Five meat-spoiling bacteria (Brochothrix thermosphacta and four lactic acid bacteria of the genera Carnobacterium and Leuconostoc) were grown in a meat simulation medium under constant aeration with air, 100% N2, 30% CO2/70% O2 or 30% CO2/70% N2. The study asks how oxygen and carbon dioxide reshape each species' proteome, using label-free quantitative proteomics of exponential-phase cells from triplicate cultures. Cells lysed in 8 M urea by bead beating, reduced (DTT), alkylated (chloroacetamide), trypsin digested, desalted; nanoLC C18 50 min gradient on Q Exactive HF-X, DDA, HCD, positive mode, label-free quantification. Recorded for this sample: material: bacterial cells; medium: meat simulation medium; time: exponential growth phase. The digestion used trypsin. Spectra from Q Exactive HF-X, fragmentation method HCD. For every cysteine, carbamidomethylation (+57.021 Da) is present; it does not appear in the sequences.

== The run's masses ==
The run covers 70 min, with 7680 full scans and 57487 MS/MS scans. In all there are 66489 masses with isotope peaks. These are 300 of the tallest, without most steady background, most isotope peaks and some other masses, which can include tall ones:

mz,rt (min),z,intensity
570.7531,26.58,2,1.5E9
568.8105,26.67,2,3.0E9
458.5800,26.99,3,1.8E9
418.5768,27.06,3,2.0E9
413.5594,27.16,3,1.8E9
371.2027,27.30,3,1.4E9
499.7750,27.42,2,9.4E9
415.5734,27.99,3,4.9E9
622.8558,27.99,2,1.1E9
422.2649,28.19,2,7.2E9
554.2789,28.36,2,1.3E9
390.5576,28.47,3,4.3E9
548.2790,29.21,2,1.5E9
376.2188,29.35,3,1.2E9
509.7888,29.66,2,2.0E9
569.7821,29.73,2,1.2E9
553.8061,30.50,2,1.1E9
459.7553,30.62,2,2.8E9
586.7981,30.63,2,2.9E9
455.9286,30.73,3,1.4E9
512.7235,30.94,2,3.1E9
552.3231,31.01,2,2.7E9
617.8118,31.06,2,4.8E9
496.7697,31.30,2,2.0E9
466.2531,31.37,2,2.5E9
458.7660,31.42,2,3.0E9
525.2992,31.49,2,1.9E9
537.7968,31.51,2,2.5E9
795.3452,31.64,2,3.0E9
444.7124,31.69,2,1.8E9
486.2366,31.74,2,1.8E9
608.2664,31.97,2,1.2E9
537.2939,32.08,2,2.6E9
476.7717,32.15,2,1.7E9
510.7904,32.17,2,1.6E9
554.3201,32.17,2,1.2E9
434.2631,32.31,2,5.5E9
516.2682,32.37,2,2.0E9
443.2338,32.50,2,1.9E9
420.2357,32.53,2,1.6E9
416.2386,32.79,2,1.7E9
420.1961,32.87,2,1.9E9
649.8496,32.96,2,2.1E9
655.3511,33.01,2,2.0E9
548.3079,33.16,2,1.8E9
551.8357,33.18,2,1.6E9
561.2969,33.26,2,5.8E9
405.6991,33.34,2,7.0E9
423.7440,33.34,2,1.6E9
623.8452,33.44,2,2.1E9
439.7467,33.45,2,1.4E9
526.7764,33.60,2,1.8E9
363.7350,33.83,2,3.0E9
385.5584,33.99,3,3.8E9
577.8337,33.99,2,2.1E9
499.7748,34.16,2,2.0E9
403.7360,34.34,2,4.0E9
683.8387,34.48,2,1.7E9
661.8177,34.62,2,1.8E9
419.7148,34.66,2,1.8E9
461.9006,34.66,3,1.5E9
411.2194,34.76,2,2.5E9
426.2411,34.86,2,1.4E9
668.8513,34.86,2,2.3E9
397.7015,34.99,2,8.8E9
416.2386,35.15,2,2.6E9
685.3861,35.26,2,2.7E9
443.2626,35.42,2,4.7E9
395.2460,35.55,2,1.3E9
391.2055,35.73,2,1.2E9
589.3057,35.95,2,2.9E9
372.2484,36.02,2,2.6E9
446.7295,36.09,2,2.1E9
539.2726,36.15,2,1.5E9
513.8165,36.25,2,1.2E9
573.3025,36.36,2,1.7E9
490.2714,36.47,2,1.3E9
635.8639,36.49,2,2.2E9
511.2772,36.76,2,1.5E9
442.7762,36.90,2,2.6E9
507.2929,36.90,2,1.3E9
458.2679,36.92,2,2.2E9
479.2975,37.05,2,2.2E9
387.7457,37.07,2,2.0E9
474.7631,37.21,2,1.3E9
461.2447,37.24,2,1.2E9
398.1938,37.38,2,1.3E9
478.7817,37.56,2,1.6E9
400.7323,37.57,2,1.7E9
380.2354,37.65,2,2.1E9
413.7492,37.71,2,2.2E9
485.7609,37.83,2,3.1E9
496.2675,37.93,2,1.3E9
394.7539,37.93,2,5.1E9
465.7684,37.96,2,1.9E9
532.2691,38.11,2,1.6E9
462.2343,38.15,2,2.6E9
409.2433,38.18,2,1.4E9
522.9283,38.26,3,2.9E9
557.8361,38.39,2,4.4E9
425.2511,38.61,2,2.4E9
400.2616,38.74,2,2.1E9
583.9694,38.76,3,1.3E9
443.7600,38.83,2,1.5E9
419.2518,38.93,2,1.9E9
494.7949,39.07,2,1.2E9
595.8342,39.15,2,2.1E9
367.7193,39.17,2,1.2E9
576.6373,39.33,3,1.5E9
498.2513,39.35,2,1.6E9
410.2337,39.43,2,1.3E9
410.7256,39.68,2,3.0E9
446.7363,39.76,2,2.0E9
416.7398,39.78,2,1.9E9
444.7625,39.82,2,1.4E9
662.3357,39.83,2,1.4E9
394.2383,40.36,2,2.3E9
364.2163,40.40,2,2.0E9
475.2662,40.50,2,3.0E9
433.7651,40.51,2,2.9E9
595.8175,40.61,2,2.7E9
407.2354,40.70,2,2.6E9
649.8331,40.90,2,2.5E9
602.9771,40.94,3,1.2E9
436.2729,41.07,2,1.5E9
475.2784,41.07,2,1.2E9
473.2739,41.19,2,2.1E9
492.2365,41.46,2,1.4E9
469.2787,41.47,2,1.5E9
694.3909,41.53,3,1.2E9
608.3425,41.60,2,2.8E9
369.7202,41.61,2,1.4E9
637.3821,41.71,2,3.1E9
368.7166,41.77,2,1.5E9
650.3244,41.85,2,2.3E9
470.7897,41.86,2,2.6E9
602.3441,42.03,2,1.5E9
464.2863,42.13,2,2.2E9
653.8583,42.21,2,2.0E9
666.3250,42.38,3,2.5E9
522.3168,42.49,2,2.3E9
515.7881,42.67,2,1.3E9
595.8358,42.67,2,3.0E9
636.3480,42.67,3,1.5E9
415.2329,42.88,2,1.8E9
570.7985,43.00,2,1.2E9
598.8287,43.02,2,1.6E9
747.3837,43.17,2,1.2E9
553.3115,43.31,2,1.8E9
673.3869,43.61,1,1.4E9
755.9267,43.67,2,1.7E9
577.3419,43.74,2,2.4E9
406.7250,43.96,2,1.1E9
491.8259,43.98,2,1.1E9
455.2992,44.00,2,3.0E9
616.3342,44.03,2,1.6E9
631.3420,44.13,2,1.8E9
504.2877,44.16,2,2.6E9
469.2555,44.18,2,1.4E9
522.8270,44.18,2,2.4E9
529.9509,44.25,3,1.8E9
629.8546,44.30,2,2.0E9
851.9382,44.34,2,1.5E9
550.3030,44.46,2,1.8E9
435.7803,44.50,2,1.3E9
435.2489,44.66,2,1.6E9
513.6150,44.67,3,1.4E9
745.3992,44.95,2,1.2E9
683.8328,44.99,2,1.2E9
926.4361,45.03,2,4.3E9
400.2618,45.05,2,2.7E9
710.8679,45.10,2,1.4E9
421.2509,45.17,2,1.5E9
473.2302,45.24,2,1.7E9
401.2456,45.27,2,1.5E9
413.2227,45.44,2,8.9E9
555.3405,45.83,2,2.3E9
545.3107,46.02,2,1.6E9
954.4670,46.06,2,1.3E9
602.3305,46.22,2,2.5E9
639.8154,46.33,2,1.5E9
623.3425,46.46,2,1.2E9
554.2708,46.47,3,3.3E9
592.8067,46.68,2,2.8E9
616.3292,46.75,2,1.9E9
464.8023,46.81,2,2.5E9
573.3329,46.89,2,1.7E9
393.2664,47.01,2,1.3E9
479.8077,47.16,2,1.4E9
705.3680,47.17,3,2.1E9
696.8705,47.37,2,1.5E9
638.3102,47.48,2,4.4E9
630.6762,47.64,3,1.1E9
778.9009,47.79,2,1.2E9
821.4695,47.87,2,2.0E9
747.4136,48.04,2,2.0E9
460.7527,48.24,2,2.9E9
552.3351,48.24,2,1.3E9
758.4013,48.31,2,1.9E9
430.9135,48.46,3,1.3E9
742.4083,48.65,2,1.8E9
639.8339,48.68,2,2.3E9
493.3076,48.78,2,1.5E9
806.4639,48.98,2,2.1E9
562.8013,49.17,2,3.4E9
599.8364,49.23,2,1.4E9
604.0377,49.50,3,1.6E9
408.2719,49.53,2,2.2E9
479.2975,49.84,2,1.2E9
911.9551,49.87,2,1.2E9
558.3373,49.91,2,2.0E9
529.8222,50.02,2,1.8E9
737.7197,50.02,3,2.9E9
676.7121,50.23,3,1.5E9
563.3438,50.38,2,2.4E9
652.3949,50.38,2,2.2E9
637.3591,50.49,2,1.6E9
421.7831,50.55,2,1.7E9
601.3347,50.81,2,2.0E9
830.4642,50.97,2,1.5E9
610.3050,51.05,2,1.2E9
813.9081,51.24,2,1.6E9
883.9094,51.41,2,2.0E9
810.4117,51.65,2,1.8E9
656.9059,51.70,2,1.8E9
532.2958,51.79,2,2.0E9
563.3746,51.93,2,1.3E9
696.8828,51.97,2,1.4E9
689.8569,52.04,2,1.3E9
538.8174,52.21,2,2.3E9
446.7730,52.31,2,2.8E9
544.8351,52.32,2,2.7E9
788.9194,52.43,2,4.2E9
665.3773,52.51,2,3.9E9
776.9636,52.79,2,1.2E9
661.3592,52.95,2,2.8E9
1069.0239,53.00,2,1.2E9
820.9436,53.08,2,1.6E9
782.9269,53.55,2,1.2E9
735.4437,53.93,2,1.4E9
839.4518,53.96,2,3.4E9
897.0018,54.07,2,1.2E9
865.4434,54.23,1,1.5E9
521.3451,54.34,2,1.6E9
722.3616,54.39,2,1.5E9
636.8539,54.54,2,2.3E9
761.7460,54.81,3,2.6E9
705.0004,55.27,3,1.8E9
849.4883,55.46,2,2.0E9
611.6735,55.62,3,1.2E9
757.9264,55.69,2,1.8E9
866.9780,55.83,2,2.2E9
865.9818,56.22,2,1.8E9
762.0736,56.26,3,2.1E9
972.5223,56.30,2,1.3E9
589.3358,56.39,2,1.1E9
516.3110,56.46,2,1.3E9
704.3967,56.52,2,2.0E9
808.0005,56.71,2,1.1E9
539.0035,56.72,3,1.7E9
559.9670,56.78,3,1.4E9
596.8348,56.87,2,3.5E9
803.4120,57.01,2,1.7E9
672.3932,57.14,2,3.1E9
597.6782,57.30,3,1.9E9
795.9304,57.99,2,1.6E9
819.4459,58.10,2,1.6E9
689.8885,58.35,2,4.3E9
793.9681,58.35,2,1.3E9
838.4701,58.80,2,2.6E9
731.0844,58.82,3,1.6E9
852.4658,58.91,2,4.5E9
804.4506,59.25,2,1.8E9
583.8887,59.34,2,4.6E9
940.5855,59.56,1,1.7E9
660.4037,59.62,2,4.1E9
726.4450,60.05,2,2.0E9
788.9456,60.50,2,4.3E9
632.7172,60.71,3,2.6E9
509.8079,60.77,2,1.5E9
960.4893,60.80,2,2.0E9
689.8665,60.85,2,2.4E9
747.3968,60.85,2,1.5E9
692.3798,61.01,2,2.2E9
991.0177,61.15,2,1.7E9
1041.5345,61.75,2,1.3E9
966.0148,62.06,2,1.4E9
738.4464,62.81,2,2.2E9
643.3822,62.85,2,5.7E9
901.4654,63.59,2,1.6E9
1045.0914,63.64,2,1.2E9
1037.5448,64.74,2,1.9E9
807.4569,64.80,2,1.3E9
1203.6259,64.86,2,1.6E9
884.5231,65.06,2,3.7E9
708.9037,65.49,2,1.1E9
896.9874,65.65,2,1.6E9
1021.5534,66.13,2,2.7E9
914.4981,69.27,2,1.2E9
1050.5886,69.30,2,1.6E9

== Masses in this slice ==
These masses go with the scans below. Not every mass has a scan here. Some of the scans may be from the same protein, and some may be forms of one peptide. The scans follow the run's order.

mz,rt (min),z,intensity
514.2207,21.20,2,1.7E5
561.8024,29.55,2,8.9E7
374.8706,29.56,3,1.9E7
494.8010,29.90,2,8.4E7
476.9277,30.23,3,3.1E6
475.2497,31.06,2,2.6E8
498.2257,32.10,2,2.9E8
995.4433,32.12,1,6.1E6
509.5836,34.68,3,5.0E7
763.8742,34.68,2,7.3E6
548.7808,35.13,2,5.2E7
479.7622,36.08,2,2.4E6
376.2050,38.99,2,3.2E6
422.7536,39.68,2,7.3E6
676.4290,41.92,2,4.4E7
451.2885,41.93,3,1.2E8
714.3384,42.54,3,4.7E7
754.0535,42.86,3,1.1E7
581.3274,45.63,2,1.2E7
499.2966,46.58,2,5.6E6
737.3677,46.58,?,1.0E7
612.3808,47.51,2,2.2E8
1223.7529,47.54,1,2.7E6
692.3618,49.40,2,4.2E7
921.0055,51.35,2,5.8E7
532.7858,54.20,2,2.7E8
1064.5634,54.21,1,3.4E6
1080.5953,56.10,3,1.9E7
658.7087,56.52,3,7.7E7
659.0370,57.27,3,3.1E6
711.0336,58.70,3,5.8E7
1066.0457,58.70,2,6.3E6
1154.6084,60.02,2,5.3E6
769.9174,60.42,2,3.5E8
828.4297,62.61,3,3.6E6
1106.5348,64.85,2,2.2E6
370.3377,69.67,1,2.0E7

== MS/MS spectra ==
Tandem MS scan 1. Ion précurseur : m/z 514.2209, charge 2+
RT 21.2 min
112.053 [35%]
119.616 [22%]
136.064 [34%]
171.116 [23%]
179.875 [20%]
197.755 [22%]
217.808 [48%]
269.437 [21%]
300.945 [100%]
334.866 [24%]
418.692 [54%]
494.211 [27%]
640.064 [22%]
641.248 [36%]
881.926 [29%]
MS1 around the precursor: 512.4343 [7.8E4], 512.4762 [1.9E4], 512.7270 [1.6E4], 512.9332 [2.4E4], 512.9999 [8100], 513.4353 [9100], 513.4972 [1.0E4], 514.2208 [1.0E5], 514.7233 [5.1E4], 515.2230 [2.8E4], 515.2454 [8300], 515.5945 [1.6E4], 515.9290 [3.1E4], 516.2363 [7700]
Ions assigned:
m/z 641.248: y_5
m/z 494.211: y_4
m/z 171.116: b_2
Best match: IGSEM[Oxidation]GM[Oxidation]DR (very likely)
From: Uridylate kinase (pyrH, A0A1D2LKR8)

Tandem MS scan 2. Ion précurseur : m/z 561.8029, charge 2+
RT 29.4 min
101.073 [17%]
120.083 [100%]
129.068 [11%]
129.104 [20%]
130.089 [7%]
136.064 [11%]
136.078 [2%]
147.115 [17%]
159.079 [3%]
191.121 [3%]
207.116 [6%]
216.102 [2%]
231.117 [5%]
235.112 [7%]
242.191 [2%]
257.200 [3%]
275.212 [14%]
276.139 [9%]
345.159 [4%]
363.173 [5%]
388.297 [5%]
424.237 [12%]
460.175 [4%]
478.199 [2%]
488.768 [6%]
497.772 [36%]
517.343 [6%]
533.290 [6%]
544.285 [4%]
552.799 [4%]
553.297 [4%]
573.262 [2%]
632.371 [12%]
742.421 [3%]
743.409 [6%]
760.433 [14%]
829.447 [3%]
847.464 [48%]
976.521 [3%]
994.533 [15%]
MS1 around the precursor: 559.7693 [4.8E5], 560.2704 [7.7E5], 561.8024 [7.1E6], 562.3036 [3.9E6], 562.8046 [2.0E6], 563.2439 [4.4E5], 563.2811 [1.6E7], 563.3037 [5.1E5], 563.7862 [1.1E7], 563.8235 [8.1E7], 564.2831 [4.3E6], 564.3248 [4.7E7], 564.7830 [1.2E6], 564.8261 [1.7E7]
Ions assigned:
m/z 120.083: Imm-F
m/z 847.464: y_7
m/z 497.772: y_8^2
m/z 129.104: y_1-H2O
m/z 101.073: a_2
m/z 147.115: y_1
m/z 994.533: y_8
m/z 275.212: y_2
m/z 760.433: y_6
m/z 632.371: y_5
m/z 424.237: y_7^2
m/z 129.068: b_2
m/z 276.139: b_3
m/z 130.089: y_1-NH3
m/z 235.112: FS internal
m/z 517.343: y_4
m/z 207.116: FS-CO internal
m/z 488.768: y_8-H2O^2
m/z 533.290: y_9^2
m/z 743.409: y_6-NH3
m/z 363.173: b_4
m/z 388.297: y_3
m/z 553.297: precursor-H2O^2 13C
m/z 460.175: SQDE internal
m/z 552.799: precursor-H2O^2
m/z 345.159: b_4-H2O
m/z 742.421: y_6-H2O
m/z 829.447: y_7-H2O
m/z 976.521: y_8-H2O
m/z 257.200: y_2-H2O
m/z 242.191: IK internal
m/z 216.102: SQ internal
m/z 478.199: FSQD internal
Best match: GAFSQDEIKK (near certain)
From: Multifunctional fusion protein (secF, A0A1D2LTY8)

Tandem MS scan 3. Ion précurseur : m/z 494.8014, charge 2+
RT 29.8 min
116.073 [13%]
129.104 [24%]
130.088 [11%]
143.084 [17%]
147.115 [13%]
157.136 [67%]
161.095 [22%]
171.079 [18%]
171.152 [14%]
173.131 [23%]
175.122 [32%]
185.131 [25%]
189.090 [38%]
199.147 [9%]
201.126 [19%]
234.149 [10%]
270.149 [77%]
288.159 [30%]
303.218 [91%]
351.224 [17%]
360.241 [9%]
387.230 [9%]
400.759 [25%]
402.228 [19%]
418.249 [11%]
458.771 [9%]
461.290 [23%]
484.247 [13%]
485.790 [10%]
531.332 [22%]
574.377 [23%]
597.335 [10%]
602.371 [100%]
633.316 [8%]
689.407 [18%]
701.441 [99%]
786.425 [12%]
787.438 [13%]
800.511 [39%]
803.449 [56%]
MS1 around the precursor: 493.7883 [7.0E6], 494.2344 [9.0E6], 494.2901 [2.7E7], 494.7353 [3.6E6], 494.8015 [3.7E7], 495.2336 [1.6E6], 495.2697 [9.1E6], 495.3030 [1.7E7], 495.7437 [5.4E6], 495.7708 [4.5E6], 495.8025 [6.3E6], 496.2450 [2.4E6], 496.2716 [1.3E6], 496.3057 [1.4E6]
Ions assigned:
m/z 602.371: y_5
m/z 701.441: y_6
m/z 303.218: y_2
m/z 270.149: b_3-H2O
m/z 157.136: AL-CO internal
m/z 800.511: y_7
m/z 189.090: b_2
m/z 175.122: y_1
m/z 288.159: b_3
m/z 400.759: y_7^2
m/z 185.131: AL internal
m/z 173.131: TV-CO internal
m/z 161.095: a_2
m/z 531.332: y_4
m/z 201.126: TV internal
m/z 171.079: b_2-H2O
m/z 351.224: y_6^2
m/z 171.152: VV-CO internal
m/z 418.249: y_3
m/z 485.790: precursor-H2O^2
m/z 387.230: b_4
m/z 199.147: VV internal
Best match: STVVALDKR (near certain)
From: Multifunctional fusion protein (secF, A0A1D2LTY8)

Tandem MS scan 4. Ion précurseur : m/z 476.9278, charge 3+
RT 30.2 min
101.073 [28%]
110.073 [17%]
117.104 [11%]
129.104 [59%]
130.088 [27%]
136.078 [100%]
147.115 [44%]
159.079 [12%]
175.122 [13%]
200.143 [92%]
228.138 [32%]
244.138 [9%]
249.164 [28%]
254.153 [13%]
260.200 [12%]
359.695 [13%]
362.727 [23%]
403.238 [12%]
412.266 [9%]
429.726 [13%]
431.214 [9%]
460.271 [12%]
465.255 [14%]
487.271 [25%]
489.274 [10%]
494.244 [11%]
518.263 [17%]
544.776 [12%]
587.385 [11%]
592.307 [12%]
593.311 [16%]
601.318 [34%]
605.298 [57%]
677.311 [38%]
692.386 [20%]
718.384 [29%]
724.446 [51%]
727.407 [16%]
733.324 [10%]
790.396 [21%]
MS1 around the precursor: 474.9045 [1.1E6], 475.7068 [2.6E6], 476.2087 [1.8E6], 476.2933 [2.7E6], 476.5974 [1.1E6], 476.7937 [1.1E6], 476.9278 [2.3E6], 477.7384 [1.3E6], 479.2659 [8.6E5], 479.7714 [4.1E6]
Ions assigned:
m/z 200.143: a_2
m/z 601.318: y_11^2
m/z 228.138: b_2
m/z 101.073: Imm-Q
m/z 175.122: y_1
m/z 544.776: y_10^2
m/z 592.307: b_11^2
m/z 733.324: y_6
m/z 412.266: b_4
m/z 431.214: y_7^2
Best match: VQLAGVKDQDEAR (near certain)
From: Multifunctional fusion protein (secF, A0A1D2LTY8)

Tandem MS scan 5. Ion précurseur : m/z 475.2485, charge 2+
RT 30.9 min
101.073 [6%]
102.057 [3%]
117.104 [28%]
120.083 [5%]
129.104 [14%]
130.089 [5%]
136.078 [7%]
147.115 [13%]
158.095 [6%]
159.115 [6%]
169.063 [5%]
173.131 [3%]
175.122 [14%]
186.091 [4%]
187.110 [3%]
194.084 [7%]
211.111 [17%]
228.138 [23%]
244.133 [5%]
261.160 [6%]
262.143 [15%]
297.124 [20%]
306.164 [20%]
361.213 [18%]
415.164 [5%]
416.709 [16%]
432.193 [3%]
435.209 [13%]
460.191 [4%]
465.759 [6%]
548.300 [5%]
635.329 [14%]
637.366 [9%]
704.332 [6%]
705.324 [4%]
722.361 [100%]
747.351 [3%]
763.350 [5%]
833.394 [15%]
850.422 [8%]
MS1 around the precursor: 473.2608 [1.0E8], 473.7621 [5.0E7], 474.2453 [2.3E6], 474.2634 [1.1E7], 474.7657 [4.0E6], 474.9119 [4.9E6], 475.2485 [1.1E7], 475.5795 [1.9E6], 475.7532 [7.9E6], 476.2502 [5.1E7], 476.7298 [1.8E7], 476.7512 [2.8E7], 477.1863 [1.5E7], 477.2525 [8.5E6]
Ions assigned:
m/z 722.361: y_6
m/z 228.138: b_2
m/z 306.164: y_2
m/z 211.111: b_2-NH3
m/z 416.709: y_7-H2O^2
m/z 833.394: y_7-NH3
m/z 175.122: y_1
m/z 635.329: y_5
m/z 435.209: y_3
m/z 850.422: y_7
m/z 101.073: Imm-Q
m/z 158.095: y_1-NH3
m/z 548.300: y_4
m/z 102.057: Imm-E
Best match: VQSSIEMR (near certain)
From: Uridylate kinase (pyrH, A0A1D2LKR8)

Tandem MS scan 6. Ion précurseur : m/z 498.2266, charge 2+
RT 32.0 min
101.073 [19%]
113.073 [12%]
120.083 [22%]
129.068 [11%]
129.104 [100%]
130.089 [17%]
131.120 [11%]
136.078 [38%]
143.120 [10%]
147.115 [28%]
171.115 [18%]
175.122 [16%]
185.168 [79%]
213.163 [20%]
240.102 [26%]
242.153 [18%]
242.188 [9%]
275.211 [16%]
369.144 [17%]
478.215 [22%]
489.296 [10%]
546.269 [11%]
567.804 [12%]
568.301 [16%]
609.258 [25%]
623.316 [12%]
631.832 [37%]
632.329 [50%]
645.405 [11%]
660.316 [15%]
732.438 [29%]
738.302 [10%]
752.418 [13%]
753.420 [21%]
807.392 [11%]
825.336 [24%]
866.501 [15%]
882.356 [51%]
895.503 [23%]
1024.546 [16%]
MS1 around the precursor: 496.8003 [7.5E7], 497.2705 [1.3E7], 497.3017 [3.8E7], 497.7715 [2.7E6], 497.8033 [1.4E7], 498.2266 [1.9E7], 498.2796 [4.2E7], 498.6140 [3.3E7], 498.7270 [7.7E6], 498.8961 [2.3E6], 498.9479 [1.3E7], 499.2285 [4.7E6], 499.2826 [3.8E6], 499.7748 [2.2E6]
Ions assigned:
m/z 882.356: y_8
m/z 609.258: y_5
m/z 825.336: y_7
m/z 478.215: y_4
m/z 171.115: b_2
m/z 175.122: y_1
m/z 738.302: y_6
m/z 143.120: a_2
Best match: IGSEMGMDR (near certain)
From: Uridylate kinase (pyrH, A0A1D2LKR8)

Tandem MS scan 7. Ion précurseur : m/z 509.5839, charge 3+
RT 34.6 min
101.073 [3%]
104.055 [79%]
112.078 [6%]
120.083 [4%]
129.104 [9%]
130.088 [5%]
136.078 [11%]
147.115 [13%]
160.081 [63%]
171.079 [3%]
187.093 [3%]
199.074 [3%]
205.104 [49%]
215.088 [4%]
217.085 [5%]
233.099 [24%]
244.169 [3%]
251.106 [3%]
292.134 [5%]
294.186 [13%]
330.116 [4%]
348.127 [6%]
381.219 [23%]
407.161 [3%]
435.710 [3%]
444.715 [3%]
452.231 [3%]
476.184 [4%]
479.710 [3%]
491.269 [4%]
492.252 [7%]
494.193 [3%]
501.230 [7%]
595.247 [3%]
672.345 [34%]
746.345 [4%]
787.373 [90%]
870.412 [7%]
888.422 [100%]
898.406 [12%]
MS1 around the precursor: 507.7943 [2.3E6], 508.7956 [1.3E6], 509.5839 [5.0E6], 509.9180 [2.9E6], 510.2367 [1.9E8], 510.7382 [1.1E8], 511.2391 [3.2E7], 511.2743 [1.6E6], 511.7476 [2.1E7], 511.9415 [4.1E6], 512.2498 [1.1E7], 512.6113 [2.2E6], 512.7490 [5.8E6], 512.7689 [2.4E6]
Ions assigned:
m/z 147.115: y_1
m/z 136.078: Imm-Y
m/z 501.230: b_9^2
m/z 130.088: y_1-NH3
m/z 746.345: y_6
m/z 452.231: b_4
Best match: SIHNISEGYESYK (very likely)
From: Multifunctional fusion protein (secF, A0A1D2LTY8)

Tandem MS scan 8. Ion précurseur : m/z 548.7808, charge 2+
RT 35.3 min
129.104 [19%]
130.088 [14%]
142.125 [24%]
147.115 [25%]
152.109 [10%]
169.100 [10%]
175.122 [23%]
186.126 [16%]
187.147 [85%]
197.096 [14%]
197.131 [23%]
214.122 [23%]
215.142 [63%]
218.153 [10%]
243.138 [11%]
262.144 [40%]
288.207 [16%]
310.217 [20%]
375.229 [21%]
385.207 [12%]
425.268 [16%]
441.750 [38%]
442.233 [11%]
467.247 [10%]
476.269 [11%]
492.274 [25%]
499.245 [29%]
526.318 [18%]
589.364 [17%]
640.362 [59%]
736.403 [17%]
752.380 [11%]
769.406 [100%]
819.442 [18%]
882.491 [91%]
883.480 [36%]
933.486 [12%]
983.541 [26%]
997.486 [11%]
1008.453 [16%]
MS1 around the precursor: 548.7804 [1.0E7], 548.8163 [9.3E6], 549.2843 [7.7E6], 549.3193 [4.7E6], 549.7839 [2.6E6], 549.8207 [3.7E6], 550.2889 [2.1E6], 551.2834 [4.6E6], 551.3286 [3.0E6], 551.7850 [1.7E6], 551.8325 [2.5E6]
Ions assigned:
m/z 262.144: y_2
m/z 499.245: y_8^2
m/z 147.115: y_1
m/z 214.122: b_2
m/z 375.229: y_3
m/z 129.104: y_1-H2O
m/z 819.442: y_7-CH4SO
m/z 589.364: y_5
m/z 736.403: y_6
m/z 186.126: a_2
m/z 197.096: b_2-NH3
m/z 130.088: y_1-NH3
m/z 933.486: y_8-CH4SO
m/z 997.486: y_8
m/z 467.247: y_8-CH4SO^2
Best match: VNM[Oxidation]M[Oxidation]TLLDK (near certain)
From: Fructose-specific PTS enzymes: IIB component (levE, A0A2X0QLZ7)

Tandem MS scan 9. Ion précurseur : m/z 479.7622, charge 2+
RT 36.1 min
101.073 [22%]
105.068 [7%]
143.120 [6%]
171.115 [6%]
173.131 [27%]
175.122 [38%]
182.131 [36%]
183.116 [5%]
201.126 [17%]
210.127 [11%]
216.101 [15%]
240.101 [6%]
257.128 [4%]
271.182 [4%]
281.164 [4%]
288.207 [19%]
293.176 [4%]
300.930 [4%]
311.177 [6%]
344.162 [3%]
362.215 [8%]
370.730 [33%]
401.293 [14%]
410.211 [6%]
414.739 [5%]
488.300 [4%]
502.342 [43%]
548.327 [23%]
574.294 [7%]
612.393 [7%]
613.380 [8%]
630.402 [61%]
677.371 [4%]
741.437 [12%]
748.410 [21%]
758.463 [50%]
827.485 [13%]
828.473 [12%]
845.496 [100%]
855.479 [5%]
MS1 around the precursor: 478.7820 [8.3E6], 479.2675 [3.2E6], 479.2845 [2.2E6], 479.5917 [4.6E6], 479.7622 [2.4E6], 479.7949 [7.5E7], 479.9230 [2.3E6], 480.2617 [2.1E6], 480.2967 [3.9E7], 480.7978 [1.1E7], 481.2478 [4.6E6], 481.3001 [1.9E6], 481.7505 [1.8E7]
Ions assigned:
m/z 175.122: y_1
m/z 548.327: y_4
m/z 101.073: Imm-Q
m/z 748.410: y_6
m/z 288.207: y_2
m/z 183.116: a_2
m/z 677.371: y_5
m/z 271.182: y_2-NH3
Best match: [Gln->pyro-Glu]-QVAEPYIR (near certain)
From: Uridylate kinase (pyrH, A0A1D2LKR8)
Apparently also in the isolation window: ISQQTLIR, 2+, precursor 479.79. Ions: b_2 201.126, y_3 401.293, y_4 502.342, y_5 630.402, y_6 758.463, y_7 845.496

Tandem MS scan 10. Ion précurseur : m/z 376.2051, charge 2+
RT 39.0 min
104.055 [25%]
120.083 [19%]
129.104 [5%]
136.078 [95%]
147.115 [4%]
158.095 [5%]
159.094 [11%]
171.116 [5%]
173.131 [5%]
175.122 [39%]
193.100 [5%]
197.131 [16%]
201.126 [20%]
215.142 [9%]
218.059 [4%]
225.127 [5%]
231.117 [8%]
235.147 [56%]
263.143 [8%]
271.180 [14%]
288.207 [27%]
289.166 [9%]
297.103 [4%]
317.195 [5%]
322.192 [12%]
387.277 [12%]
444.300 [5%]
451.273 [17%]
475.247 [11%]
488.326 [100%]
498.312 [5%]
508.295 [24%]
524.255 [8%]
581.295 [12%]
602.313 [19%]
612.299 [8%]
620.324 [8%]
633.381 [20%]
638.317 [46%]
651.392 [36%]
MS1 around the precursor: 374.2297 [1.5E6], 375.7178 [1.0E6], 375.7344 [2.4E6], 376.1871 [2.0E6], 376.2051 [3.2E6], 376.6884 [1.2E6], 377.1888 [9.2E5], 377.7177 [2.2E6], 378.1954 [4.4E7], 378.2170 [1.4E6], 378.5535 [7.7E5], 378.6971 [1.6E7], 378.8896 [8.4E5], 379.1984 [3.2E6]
Ions assigned:
m/z 638.317: y_6
m/z 175.122: y_1
m/z 104.055: Imm-M
m/z 120.083: Imm-F
m/z 581.295: y_5
m/z 322.192: y_2
m/z 171.116: b_2
m/z 158.095: y_1-NH3
Best match: IGGMAFR (near certain)
From: Fructose-specific PTS enzymes: IIB component (levE, A0A2X0QLZ7)

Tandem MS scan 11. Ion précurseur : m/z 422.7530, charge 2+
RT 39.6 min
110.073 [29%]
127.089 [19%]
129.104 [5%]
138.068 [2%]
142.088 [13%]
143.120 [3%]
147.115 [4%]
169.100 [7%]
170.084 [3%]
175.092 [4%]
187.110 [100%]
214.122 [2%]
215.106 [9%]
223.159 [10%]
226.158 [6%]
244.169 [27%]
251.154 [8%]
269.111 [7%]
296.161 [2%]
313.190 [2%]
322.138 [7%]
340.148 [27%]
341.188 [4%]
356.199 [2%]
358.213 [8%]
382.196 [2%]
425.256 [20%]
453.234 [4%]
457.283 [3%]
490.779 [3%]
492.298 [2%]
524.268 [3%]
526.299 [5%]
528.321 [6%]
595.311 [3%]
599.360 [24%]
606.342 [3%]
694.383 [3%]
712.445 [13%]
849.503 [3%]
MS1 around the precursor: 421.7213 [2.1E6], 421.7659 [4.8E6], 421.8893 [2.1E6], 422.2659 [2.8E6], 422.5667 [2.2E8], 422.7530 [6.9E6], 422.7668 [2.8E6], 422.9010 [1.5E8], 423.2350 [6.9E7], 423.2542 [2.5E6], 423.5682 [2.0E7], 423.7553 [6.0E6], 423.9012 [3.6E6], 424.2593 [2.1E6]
Ions assigned:
m/z 244.169: a_3
Best match: SALVEGLR (toss-up); or MLQLNPK selected as M+1 (long shot)
More than one sequence is compatible with the scan.
From: DNA-binding response regulator (CNY62_12225, A0A1D2L6E0), if the peptide is right

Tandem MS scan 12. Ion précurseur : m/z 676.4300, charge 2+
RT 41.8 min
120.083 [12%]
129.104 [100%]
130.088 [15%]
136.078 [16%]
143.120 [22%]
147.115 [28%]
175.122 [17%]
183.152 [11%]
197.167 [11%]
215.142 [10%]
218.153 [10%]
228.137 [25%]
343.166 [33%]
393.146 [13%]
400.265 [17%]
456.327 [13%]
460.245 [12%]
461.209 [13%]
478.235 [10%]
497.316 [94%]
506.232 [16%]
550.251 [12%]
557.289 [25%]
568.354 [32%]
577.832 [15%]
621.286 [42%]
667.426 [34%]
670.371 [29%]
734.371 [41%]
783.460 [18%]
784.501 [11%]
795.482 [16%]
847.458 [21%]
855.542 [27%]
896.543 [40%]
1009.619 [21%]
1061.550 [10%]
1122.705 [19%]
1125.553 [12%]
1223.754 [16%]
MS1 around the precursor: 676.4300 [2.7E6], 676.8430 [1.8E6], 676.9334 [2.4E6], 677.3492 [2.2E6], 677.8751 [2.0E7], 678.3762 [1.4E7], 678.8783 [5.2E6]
Ions assigned:
m/z 129.104: y_1-H2O
m/z 497.316: y_5
m/z 667.426: y_7
m/z 568.354: y_6
m/z 147.115: y_1
m/z 855.542: b_8
m/z 1009.619: y_10
m/z 1122.705: y_11
m/z 400.265: y_4
m/z 1223.754: y_12
m/z 795.482: y_8
m/z 130.088: y_1-NH3
m/z 456.327: b_4
m/z 784.501: b_7
Best match: KTLLTQVAPPGVK (near certain)
From: Fructose-specific PTS enzymes: IIB component (levE, A0A2X0QLZ7)
Apparently also in the isolation window: LNDYLIANNM[Oxidation]R, 2+, precursor 676.85. Ions: y_1 175.122, b_2 228.137, b_3 343.166, b_4 506.232, y_4 550.251, y_5 621.286, y_6 734.371, y_7 847.458, y_9 1125.553

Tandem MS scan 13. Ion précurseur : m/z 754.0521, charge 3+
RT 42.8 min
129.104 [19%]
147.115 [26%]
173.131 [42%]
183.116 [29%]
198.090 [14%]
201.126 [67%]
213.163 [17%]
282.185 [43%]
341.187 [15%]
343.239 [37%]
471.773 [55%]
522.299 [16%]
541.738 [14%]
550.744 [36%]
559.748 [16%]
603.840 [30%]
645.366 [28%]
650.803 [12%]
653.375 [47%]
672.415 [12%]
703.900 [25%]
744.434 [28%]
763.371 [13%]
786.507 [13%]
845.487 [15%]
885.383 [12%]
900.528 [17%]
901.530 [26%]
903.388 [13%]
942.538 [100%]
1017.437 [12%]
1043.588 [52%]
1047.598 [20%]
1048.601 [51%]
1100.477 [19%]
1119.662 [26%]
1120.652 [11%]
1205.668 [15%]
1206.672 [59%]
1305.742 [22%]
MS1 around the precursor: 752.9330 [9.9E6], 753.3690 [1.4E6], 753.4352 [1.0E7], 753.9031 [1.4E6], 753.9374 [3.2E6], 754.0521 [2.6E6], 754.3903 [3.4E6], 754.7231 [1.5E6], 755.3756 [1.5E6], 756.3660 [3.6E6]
Ions assigned:
m/z 942.538: y_9
m/z 201.126: y_2-NH3
m/z 471.773: y_9^2
m/z 1043.588: y_10
m/z 550.744: b_10-H2O^2
m/z 744.434: y_7
m/z 645.366: y_6
m/z 147.115: y_1
m/z 129.104: y_1-H2O
m/z 1100.477: b_10-H2O
m/z 522.299: y_10^2
m/z 559.748: b_10^2
m/z 845.487: y_8
m/z 903.388: b_8
m/z 650.803: b_12-H2O^2
m/z 885.383: b_8-H2O
m/z 1017.437: b_9
Best match: EYGHESSINTVTPTVGQELAK (very likely)
From: Multifunctional fusion protein (secF, A0A1D2LTY8)
Apparently also in the isolation window: VTVSAFDINSKPVK, 2+, precursor 752.93. Ions: y_3 343.239, y_6 672.415, y_8 900.528, y_9 1047.598, y_11 1205.668

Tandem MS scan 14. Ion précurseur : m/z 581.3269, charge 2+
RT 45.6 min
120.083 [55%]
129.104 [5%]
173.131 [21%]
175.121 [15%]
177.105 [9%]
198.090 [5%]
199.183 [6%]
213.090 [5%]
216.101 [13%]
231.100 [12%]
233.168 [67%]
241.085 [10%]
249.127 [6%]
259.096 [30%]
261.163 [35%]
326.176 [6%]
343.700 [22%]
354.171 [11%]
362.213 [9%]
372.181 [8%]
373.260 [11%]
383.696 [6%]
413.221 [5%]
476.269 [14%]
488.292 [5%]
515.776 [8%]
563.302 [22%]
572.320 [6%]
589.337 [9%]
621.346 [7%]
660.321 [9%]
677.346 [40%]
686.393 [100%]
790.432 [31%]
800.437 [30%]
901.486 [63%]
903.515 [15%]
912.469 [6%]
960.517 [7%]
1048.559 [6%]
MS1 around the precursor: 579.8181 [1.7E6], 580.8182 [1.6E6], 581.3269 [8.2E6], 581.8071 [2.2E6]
Ions assigned:
m/z 686.393: y_6
m/z 233.168: a_2
m/z 901.486: y_8
m/z 120.083: Imm-F
m/z 261.163: b_2
m/z 800.437: y_7
m/z 343.700: y_6^2
m/z 175.121: y_1
m/z 216.101: TN internal
m/z 373.260: y_3
m/z 362.213: b_3
m/z 589.337: y_5
m/z 515.776: y_9-H2O^2
m/z 1048.559: y_9
m/z 249.127: FT internal
m/z 572.320: precursor-H2O^2
m/z 488.292: y_4
m/z 198.090: TN-H2O internal
Best match: LFTNPTDVVR (near certain)
From: Fructose-specific PTS enzymes: IIB component (levE, A0A2X0QLZ7)

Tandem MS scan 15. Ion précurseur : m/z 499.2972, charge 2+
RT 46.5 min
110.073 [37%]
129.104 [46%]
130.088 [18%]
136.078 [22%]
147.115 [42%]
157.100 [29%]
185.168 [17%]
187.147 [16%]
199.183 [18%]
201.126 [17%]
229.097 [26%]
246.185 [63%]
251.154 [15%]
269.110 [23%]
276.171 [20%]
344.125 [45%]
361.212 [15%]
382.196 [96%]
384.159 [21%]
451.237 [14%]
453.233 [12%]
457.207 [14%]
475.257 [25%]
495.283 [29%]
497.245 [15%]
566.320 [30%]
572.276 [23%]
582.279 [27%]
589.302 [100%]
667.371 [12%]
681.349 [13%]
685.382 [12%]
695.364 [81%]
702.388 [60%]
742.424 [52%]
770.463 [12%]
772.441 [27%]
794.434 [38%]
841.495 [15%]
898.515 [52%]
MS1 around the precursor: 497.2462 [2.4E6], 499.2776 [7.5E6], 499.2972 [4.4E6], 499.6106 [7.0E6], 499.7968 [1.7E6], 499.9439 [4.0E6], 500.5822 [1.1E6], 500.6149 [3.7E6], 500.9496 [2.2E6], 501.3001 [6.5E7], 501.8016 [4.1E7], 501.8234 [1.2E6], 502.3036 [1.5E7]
Ions assigned:
m/z 246.185: y_2
m/z 742.424: y_6
m/z 898.515: y_8
m/z 129.104: a_2
m/z 147.115: y_1
m/z 157.100: b_2
m/z 136.078: Imm-Y
m/z 384.159: GYY internal
m/z 130.088: y_1-NH3
m/z 841.495: y_7
m/z 497.245: GYYL internal
Best match: VGVGYYLVK (near certain)
From: DNA-binding response regulator (CNY62_12225, A0A1D2L6E0)
Apparently also in the isolation window: IMHIAEVLNNDVK, 3+, precursor 499.28. Ions: y_3 361.212, b_3 382.196, y_4 475.257, b_4 495.283, b_5 566.320, y_5 589.302, b_6 695.364, y_6 702.388, b_7 794.434

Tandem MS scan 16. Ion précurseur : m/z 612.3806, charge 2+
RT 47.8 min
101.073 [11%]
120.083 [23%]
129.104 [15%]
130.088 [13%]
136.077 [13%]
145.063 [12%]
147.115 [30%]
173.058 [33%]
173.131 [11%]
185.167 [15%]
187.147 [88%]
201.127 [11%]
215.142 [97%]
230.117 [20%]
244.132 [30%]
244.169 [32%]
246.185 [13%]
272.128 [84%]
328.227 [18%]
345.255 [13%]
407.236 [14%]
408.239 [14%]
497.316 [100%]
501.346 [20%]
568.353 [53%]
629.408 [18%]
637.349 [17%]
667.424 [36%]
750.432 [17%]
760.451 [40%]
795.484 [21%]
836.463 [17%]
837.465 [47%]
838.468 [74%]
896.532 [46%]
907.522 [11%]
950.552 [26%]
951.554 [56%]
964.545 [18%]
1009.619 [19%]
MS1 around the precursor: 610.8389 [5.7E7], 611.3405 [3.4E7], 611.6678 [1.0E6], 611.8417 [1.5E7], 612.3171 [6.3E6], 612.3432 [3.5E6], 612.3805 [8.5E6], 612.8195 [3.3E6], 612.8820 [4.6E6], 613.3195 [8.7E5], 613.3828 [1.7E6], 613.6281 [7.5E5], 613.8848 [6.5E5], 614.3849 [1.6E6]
Relative to scan 12, the neutral mass is about 128.10 Da lighter. The peaks in common include that scan's y_1, y_5, y_6, y_7, y_8 and y_10. Shifted by that mass: scan 12's b_4 to 328.227 (b_3 here).
Ions assigned:
m/z 497.316: y_5
m/z 215.142: b_2
m/z 187.147: a_2
m/z 568.353: y_6
m/z 896.532: y_9
m/z 667.424: y_7
m/z 147.115: y_1
m/z 795.484: y_8
m/z 230.117: TQ internal
m/z 1009.619: y_10
m/z 328.227: b_3
m/z 129.104: y_1-H2O
m/z 246.185: y_2
m/z 130.088: y_1-NH3
m/z 101.073: Imm-Q
Best match: TLLTQVAPPGVK (near certain)
From: Fructose-specific PTS enzymes: IIB component (levE, A0A2X0QLZ7)
Apparently also in the isolation window: DGSGFMQGVVVK, 2+, precursor 612.32. Ions: b_2 173.058, y_3 345.255, y_5 501.346, y_6 629.408, y_7 760.451, y_8 907.522, y_9 964.545

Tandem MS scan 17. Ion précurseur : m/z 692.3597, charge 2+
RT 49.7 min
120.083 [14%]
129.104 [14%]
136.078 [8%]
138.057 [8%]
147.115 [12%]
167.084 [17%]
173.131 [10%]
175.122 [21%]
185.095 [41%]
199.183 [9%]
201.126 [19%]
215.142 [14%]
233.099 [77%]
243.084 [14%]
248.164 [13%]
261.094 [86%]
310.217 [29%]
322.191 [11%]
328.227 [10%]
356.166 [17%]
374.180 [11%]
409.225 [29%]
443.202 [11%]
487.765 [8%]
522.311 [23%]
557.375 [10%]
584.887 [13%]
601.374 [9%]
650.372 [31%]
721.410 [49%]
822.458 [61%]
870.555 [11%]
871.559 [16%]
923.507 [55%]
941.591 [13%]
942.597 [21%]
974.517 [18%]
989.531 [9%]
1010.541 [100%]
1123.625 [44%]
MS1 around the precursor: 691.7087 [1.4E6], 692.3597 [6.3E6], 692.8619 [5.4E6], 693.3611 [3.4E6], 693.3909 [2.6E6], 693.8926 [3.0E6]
Ions assigned:
m/z 1010.541: y_9
m/z 261.094: b_2
m/z 233.099: a_2
m/z 822.458: y_7
m/z 923.507: y_8
m/z 721.410: y_6
m/z 1123.625: y_10
m/z 650.372: y_5
m/z 409.225: y_3
m/z 522.311: y_4
m/z 175.122: y_1
m/z 201.126: LS internal
m/z 356.166: b_3-H2O
m/z 243.084: b_2-H2O
m/z 120.083: Imm-F
m/z 443.202: b_4-H2O
m/z 374.180: b_3
m/z 322.191: y_2
m/z 173.131: LS-CO internal
Best match: EMLSTTAQLSFR (near certain)
From: Multifunctional fusion protein (secF, A0A1D2LTY8)

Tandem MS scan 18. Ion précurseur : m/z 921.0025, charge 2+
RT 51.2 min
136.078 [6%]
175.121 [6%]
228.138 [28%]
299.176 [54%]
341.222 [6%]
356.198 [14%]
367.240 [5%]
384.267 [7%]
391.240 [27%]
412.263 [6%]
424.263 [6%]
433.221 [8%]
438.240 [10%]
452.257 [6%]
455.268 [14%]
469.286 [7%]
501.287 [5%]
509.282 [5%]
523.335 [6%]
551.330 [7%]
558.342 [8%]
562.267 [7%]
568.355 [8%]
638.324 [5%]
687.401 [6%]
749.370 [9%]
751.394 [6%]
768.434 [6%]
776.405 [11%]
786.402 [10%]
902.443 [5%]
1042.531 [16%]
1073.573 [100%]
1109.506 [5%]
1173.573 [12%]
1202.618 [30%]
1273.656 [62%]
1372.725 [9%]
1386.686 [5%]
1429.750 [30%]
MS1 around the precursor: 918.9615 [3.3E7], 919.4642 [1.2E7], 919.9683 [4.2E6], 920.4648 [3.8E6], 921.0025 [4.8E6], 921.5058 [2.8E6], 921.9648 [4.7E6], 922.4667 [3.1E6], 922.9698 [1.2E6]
Ions assigned:
m/z 1073.573: y_10
m/z 1273.656: y_12
m/z 299.176: b_3
m/z 1202.618: y_11
m/z 1429.750: y_14
m/z 228.138: b_2
m/z 356.198: NALG internal
m/z 776.405: y_7
m/z 1372.725: y_13
m/z 433.221: y_4
m/z 568.355: b_6
m/z 469.286: b_5
m/z 551.330: b_6-NH3
m/z 384.267: a_4
m/z 562.267: y_5
m/z 175.121: y_1
m/z 768.434: b_8
m/z 341.222: ALGV internal
m/z 412.263: b_4
m/z 452.257: b_5-NH3
Best match: INALGVAEPSITIESGNR (near certain)
From: Multifunctional fusion protein (secF, A0A1D2LTY8)

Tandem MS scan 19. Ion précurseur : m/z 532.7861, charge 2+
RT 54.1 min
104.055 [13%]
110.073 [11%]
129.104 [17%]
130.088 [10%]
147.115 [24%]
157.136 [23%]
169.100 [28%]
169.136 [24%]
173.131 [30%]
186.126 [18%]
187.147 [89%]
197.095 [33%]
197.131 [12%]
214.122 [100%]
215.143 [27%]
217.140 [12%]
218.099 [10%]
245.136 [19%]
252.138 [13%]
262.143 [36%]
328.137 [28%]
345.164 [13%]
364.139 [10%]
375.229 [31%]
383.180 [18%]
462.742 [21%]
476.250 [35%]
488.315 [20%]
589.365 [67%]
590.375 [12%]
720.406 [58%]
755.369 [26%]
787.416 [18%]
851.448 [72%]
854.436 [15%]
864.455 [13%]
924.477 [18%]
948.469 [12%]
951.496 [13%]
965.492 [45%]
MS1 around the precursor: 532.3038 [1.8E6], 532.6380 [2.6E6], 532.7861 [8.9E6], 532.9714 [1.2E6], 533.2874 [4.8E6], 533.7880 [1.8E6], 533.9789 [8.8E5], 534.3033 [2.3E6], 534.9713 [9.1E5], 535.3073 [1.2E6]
Relative to scan 8, the neutral mass is about 31.99 Da lighter. Shared peaks include scan 8's b_2, y_1, y_2, y_3 and y_5. Moved by the same mass: that scan's y_8 to 965.492.
Ions assigned:
m/z 214.122: b_2
m/z 187.147: TL-CO internal
m/z 851.448: y_7
m/z 589.365: y_5
m/z 720.406: y_6
m/z 965.492: y_8
m/z 262.143: y_2
m/z 197.095: b_2-NH3
m/z 375.229: y_3
m/z 328.137: b_3-NH3
m/z 215.143: TL internal
m/z 147.115: y_1
m/z 488.315: y_4
m/z 186.126: a_2
m/z 129.104: y_1-H2O
m/z 104.055: Imm-M
m/z 345.164: b_3
m/z 948.469: y_8-NH3
m/z 197.131: TL-H2O internal
m/z 130.088: y_1-NH3
m/z 364.139: MMT internal
Best match: VNMMTLLDK (near certain)
From: Fructose-specific PTS enzymes: IIB component (levE, A0A2X0QLZ7)

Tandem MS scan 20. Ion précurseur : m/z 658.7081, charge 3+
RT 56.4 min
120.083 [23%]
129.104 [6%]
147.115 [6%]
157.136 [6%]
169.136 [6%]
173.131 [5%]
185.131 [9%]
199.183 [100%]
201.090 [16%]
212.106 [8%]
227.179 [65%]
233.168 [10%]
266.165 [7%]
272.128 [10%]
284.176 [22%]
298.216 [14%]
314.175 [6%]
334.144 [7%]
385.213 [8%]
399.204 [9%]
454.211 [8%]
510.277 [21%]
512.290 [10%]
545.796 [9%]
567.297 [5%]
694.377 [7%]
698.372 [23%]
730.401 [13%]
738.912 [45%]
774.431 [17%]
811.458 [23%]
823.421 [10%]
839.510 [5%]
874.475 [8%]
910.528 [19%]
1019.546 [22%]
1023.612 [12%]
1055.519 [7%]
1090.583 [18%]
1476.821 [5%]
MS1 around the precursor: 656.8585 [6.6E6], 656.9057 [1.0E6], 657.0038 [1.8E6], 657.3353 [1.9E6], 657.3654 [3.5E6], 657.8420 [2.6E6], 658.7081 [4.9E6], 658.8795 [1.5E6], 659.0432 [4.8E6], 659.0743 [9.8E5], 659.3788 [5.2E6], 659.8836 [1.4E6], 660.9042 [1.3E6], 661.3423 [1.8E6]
Ions assigned:
m/z 199.183: a_2
m/z 227.179: b_2
m/z 738.912: y_12^2
m/z 698.372: y_5
m/z 811.458: y_6
m/z 284.176: y_2
m/z 910.528: y_7
m/z 774.431: y_13^2
m/z 201.090: AE internal
m/z 298.216: b_3
m/z 730.401: y_12-NH3^2
m/z 1023.612: y_8
m/z 512.290: y_4
m/z 272.128: AEA internal
m/z 185.131: LA internal
m/z 399.204: y_3
m/z 385.213: LAEA internal
m/z 454.211: PNNQ internal
m/z 212.106: PN internal
m/z 874.475: y_15^2
m/z 266.165: y_2-H2O
m/z 157.136: LA-CO internal
m/z 314.175: LAE internal
m/z 129.104: y_1-H2O
m/z 147.115: y_1
m/z 567.297: PNNQL internal
m/z 1476.821: y_12
Best match: ILAEAPNNQLVIWLDHK (near certain)
From: Multifunctional fusion protein (secF, A0A1D2LTY8)
Apparently also in the isolation window: IIAPVEGWIYR, 2+, precursor 658.88. Ions: y_5 694.377, y_6 823.421, y_8 1019.546, y_9 1090.583

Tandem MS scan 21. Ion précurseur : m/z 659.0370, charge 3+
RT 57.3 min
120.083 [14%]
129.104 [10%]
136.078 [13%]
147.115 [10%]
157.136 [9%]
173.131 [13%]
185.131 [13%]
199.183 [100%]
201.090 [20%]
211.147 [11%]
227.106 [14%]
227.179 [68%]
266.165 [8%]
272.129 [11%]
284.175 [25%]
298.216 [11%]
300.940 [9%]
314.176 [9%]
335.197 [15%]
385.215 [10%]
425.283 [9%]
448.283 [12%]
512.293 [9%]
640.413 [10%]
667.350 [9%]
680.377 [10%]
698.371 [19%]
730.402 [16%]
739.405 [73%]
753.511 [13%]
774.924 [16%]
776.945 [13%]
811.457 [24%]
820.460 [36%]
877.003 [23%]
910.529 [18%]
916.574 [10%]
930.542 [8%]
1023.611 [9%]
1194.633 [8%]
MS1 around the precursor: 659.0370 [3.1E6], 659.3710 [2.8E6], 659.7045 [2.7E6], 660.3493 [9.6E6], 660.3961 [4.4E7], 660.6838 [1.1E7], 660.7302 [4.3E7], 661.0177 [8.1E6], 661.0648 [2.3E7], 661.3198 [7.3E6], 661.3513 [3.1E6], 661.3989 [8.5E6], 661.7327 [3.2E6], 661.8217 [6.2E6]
Ions assigned:
m/z 199.183: a_2
m/z 739.405: y_12^2
m/z 227.179: b_2
m/z 284.175: y_2
m/z 811.457: y_6
m/z 201.090: AE internal
m/z 698.371: y_5
m/z 910.529: y_7
m/z 774.924: y_13^2
m/z 730.402: y_12-H2O^2
m/z 185.131: LA internal
m/z 298.216: b_3
m/z 272.129: AEA internal
m/z 147.115: y_1
m/z 129.104: y_1-H2O
m/z 385.215: LAEA internal
m/z 157.136: LA-CO internal
m/z 314.176: LAE internal
m/z 667.350: PNN[Deamidated]QLV internal
m/z 512.293: y_4
m/z 1023.611: y_8
m/z 266.165: y_2-H2O
Best match: ILAEAPNN[Deamidated]QLVIWLDHK (toss-up); or ILAEAPN[Deamidated]NQLVIWLDHK (toss-up); or ILAEAPNNQ[Deamidated]LVIWLDHK (long shot)
The fragments leave the site open.
From: Multifunctional fusion protein (secF, A0A1D2LTY8)

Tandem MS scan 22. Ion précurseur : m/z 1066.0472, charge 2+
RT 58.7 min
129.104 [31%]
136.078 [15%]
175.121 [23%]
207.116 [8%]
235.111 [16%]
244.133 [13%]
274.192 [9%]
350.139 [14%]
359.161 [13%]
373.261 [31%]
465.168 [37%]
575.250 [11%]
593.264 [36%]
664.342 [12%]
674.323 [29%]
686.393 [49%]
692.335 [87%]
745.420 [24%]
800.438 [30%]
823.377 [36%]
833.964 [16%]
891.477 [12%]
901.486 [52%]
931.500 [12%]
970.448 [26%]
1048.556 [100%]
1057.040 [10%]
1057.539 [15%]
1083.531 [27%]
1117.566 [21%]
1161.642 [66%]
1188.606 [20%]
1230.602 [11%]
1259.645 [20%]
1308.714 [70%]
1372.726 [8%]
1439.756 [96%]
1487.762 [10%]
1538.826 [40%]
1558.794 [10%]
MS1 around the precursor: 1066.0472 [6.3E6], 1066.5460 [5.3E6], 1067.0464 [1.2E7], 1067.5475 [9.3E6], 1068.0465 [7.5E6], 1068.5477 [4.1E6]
Relative to scan 14, the neutral mass is about 969.44 Da heavier. Recurring here: that scan's y_1, y_3, y_6, y_7, y_8 and y_9. Shifted by that mass: scan 14's b_2 to 1230.602 (b_10 here).
Ions assigned:
m/z 1048.556: y_9
m/z 1439.756: y_12
m/z 692.335: b_6
m/z 1308.714: y_11
m/z 1161.642: y_10
m/z 901.486: y_8
m/z 686.393: y_6
m/z 1538.826: y_13
m/z 465.168: b_4
m/z 823.377: b_7
m/z 593.264: b_5
m/z 373.261: y_3
m/z 800.438: y_7
m/z 674.323: b_6-H2O
m/z 1083.531: b_9
m/z 970.448: b_8
m/z 175.121: y_1
m/z 833.964: y_14^2
m/z 235.111: b_2
m/z 1057.539: precursor-NH3^2
m/z 136.078: Imm-Y
m/z 350.139: b_3
m/z 244.133: DK internal
m/z 359.161: DDK internal
m/z 891.477: y_15^2
m/z 664.342: a_6
m/z 575.250: b_5-H2O
m/z 1230.602: b_10
m/z 1057.040: precursor-H2O^2
m/z 274.192: y_2
m/z 207.116: a_2
Best match: YADDKVMFLFTNPTDVVR (near certain)
From: Fructose-specific PTS enzymes: IIB component (levE, A0A2X0QLZ7)
Apparently also in the isolation window: FAANGLADLAAGEWPEATVTK, 2+, precursor 1066.55. Ions: y_7 745.420, y_8 931.500, y_10 1117.566, y_11 1188.606, y_12 1259.645, y_13 1372.726, y_14 1487.762, y_15 1558.794

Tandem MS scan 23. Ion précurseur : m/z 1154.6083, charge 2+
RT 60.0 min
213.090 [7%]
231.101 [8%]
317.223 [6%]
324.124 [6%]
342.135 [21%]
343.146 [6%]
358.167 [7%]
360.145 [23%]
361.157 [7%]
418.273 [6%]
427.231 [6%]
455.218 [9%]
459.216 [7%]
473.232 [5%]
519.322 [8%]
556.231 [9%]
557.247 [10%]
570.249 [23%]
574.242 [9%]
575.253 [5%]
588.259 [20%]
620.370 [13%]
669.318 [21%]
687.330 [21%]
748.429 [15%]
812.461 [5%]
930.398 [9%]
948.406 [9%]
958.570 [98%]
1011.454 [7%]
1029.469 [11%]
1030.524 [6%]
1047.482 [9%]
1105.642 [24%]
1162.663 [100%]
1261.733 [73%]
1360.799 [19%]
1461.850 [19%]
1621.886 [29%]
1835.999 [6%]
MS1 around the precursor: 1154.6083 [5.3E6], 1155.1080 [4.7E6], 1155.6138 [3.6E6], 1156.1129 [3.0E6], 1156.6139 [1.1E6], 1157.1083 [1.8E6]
Ions assigned:
m/z 1162.663: y_12
m/z 958.570: y_10
m/z 1261.733: y_13
m/z 1621.886: y_16
m/z 1105.642: y_11
m/z 360.145: b_3
m/z 570.249: b_5-H2O
m/z 669.318: b_6-H2O
m/z 687.330: b_6
m/z 342.135: b_3-H2O
m/z 588.259: b_5
m/z 1461.850: y_15
m/z 1360.799: y_14
m/z 748.429: y_8
m/z 620.370: y_6
m/z 1029.469: b_9-H2O
m/z 930.398: b_8-H2O
m/z 948.406: b_8
m/z 455.218: b_4-H2O
m/z 1047.482: b_9
m/z 231.101: b_2
m/z 519.322: y_5
m/z 358.167: EID internal
m/z 361.157: VCT internal
m/z 459.216: TEID internal
m/z 213.090: b_2-H2O
m/z 418.273: y_4
m/z 1835.999: y_18
m/z 343.146: VCT-H2O internal
m/z 317.223: y_3
m/z 473.232: b_4
Best match: ETEIDVCTVVGFPLGATTTAVK (near certain)
From: Deoxyribose-phosphate aldolase (deoC, A0A1D2KKX9)

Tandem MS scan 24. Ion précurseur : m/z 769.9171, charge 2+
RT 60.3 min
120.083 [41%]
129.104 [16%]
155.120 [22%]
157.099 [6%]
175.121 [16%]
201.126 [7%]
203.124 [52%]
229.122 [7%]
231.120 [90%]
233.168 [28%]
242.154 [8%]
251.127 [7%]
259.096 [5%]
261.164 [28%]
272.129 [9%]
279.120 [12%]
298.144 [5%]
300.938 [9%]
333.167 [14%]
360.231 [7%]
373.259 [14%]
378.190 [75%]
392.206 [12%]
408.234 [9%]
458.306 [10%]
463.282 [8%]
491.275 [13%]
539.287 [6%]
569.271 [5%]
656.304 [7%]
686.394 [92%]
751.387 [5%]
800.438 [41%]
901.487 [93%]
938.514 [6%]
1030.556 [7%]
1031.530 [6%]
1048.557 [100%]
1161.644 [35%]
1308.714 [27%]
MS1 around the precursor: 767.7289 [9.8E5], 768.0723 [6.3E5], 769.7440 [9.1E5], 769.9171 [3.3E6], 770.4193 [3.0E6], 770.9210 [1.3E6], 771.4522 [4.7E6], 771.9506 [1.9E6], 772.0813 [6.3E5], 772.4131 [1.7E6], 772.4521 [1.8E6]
Against scan 14, the neutral mass is about 377.18 Da heavier. Shared peaks include scan 14's y_1, y_3, y_6, y_7, y_8 and y_9.
Ions assigned:
m/z 1048.557: y_9
m/z 901.487: y_8
m/z 686.394: y_6
m/z 231.120: b_2
m/z 378.190: b_3
m/z 203.124: a_2
m/z 800.438: y_7
m/z 120.083: Imm-F
m/z 1161.644: y_10
m/z 261.164: FL internal
m/z 233.168: FL-CO internal
m/z 1308.714: y_11
m/z 175.121: y_1
m/z 373.259: y_3
m/z 491.275: b_4
m/z 392.206: y_7-NH3^2
m/z 279.120: MF internal
m/z 408.234: FLF internal
m/z 463.282: a_4
m/z 251.127: MF-CO internal
m/z 1030.556: y_9-H2O
m/z 1031.530: y_9-NH3
Best match: VMFLFTNPTDVVR (near certain)
From: Fructose-specific PTS enzymes: IIB component (levE, A0A2X0QLZ7)

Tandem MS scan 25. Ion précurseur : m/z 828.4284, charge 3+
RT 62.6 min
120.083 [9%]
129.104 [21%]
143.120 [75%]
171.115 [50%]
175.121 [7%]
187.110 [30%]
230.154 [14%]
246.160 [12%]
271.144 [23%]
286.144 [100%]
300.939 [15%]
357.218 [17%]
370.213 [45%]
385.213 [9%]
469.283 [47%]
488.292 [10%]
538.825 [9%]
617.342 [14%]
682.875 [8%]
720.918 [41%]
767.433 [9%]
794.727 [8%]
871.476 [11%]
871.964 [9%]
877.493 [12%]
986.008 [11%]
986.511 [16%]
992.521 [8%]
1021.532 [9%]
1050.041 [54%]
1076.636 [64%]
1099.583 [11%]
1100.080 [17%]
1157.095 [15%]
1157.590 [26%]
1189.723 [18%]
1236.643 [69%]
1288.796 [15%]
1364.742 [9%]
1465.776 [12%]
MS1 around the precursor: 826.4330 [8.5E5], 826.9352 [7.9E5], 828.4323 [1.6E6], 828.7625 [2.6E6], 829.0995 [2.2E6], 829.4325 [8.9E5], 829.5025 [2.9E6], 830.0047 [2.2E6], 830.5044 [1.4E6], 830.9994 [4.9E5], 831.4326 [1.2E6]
Ions assigned:
m/z 286.144: b_3
m/z 143.120: a_2
m/z 1236.643: y_10
m/z 1050.041: y_18^2
m/z 171.115: b_2
m/z 1157.590: y_20^2 13C
m/z 357.218: a_4
m/z 1100.080: y_19^2 13C
m/z 986.511: y_16^2 13C
m/z 1157.095: y_20^2
m/z 230.154: TK internal
m/z 246.160: y_2
m/z 877.493: y_7
m/z 986.008: y_16^2
m/z 871.476: y_14^2
m/z 1099.583: y_19^2
m/z 488.292: y_4
m/z 120.083: Imm-F
m/z 1021.532: y_17^2
m/z 1364.742: y_11
m/z 385.213: b_4
m/z 992.521: y_8
m/z 682.875: y_11^2
m/z 175.121: y_1
Best match: GLDVGANDYLTKPFDFIELEAR (very likely)
From: DNA-binding response regulator (CNY62_12225, A0A1D2L6E0)

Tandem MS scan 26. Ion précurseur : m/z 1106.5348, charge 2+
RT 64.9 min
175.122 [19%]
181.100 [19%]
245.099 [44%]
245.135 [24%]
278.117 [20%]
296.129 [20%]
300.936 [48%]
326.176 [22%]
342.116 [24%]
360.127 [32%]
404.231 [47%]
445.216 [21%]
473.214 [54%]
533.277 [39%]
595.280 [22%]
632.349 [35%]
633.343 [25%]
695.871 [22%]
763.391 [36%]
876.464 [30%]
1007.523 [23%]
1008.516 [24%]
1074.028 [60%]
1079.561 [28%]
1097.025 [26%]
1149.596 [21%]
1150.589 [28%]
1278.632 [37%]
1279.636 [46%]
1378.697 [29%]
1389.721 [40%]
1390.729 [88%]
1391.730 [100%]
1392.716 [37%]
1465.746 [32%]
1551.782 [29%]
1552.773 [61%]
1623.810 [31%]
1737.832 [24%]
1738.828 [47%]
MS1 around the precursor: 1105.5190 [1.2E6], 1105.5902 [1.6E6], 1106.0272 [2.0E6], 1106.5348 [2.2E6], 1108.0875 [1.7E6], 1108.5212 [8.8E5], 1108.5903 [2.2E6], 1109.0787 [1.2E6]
Ions assigned: none made
Best match: unknown

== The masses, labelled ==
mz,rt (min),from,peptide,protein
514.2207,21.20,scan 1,IGSEM[Oxidation]GM[Oxidation]DR,pyrH
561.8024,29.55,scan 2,GAFSQDEIKK,secF
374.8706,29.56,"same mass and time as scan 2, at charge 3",GAFSQDEIKK,secF
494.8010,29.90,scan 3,STVVALDKR,secF
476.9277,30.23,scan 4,VQLAGVKDQDEAR,secF
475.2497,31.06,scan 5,VQSSIEMR,pyrH
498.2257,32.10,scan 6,IGSEMGMDR,pyrH
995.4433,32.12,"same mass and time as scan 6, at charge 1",IGSEMGMDR,pyrH
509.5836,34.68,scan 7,SIHNISEGYESYK,secF
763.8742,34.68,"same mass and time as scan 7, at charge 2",SIHNISEGYESYK,secF
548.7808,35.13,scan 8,VNM[Oxidation]M[Oxidation]TLLDK,levE
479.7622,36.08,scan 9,[Gln->pyro-Glu]-QVAEPYIR,pyrH
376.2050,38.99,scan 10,IGGMAFR,levE
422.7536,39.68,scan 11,SALVEGLR (only a guess),"DNA-binding response regulator (A0A1D2L6E0), if the peptide is right"
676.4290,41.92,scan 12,KTLLTQVAPPGVK,levE
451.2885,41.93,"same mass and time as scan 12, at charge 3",KTLLTQVAPPGVK,levE
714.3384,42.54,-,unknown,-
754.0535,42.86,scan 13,EYGHESSINTVTPTVGQELAK,secF
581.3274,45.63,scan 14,LFTNPTDVVR,levE
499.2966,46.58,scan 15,VGVGYYLVK,DNA-binding response regulator (A0A1D2L6E0)
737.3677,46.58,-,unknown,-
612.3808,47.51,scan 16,TLLTQVAPPGVK,levE
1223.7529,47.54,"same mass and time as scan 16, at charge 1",TLLTQVAPPGVK,levE
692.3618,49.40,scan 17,EMLSTTAQLSFR,secF
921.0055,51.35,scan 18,INALGVAEPSITIESGNR,secF
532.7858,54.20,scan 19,VNMMTLLDK,levE
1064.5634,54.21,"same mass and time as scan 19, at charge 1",VNMMTLLDK,levE
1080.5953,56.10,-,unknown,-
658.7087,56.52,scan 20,ILAEAPNNQLVIWLDHK,secF
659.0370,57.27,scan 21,ILAEAPNN[Deamidated]QLVIWLDHK (site uncertain),secF
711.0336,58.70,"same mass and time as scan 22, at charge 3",YADDKVMFLFTNPTDVVR,levE
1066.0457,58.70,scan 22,YADDKVMFLFTNPTDVVR,levE
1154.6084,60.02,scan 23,ETEIDVCTVVGFPLGATTTAVK,deoC
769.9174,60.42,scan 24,VMFLFTNPTDVVR,levE
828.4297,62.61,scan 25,GLDVGANDYLTKPFDFIELEAR,DNA-binding response regulator (A0A1D2L6E0)
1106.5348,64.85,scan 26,unknown,-
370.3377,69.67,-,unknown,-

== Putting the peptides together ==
- Scans 1, 5, 6 and 9: 3 peptides of Uridylate kinase (pyrH, A0A1D2LKR8). These scans cover residues 62-70 and 101-116 of its 241 residues.
- Scans 2, 3, 4, 7, 13, 17, 18, 20 and 21: 8 peptides of Multifunctional fusion protein (secF, A0A1D2LTY8). These scans cover residues 65-91, 94-118, 165-181, 428-440, 532-541 and 549-569 of its 756 residues.
- Scans 8, 10, 12, 14, 16, 19, 22 and 24: 7 peptides of Fructose-specific PTS enzymes: IIB component (levE, A0A2X0QLZ7). These scans cover residues 44-56, 74-91, 104-110 and 151-159 of its 161 residues.
- Scans 15 and 25: 2 peptides of DNA-binding response regulator (CNY62_12225, A0A1D2L6E0). These scans cover residues 90-111 and 214-222 of its 229 residues. Scan 11 may belong here too.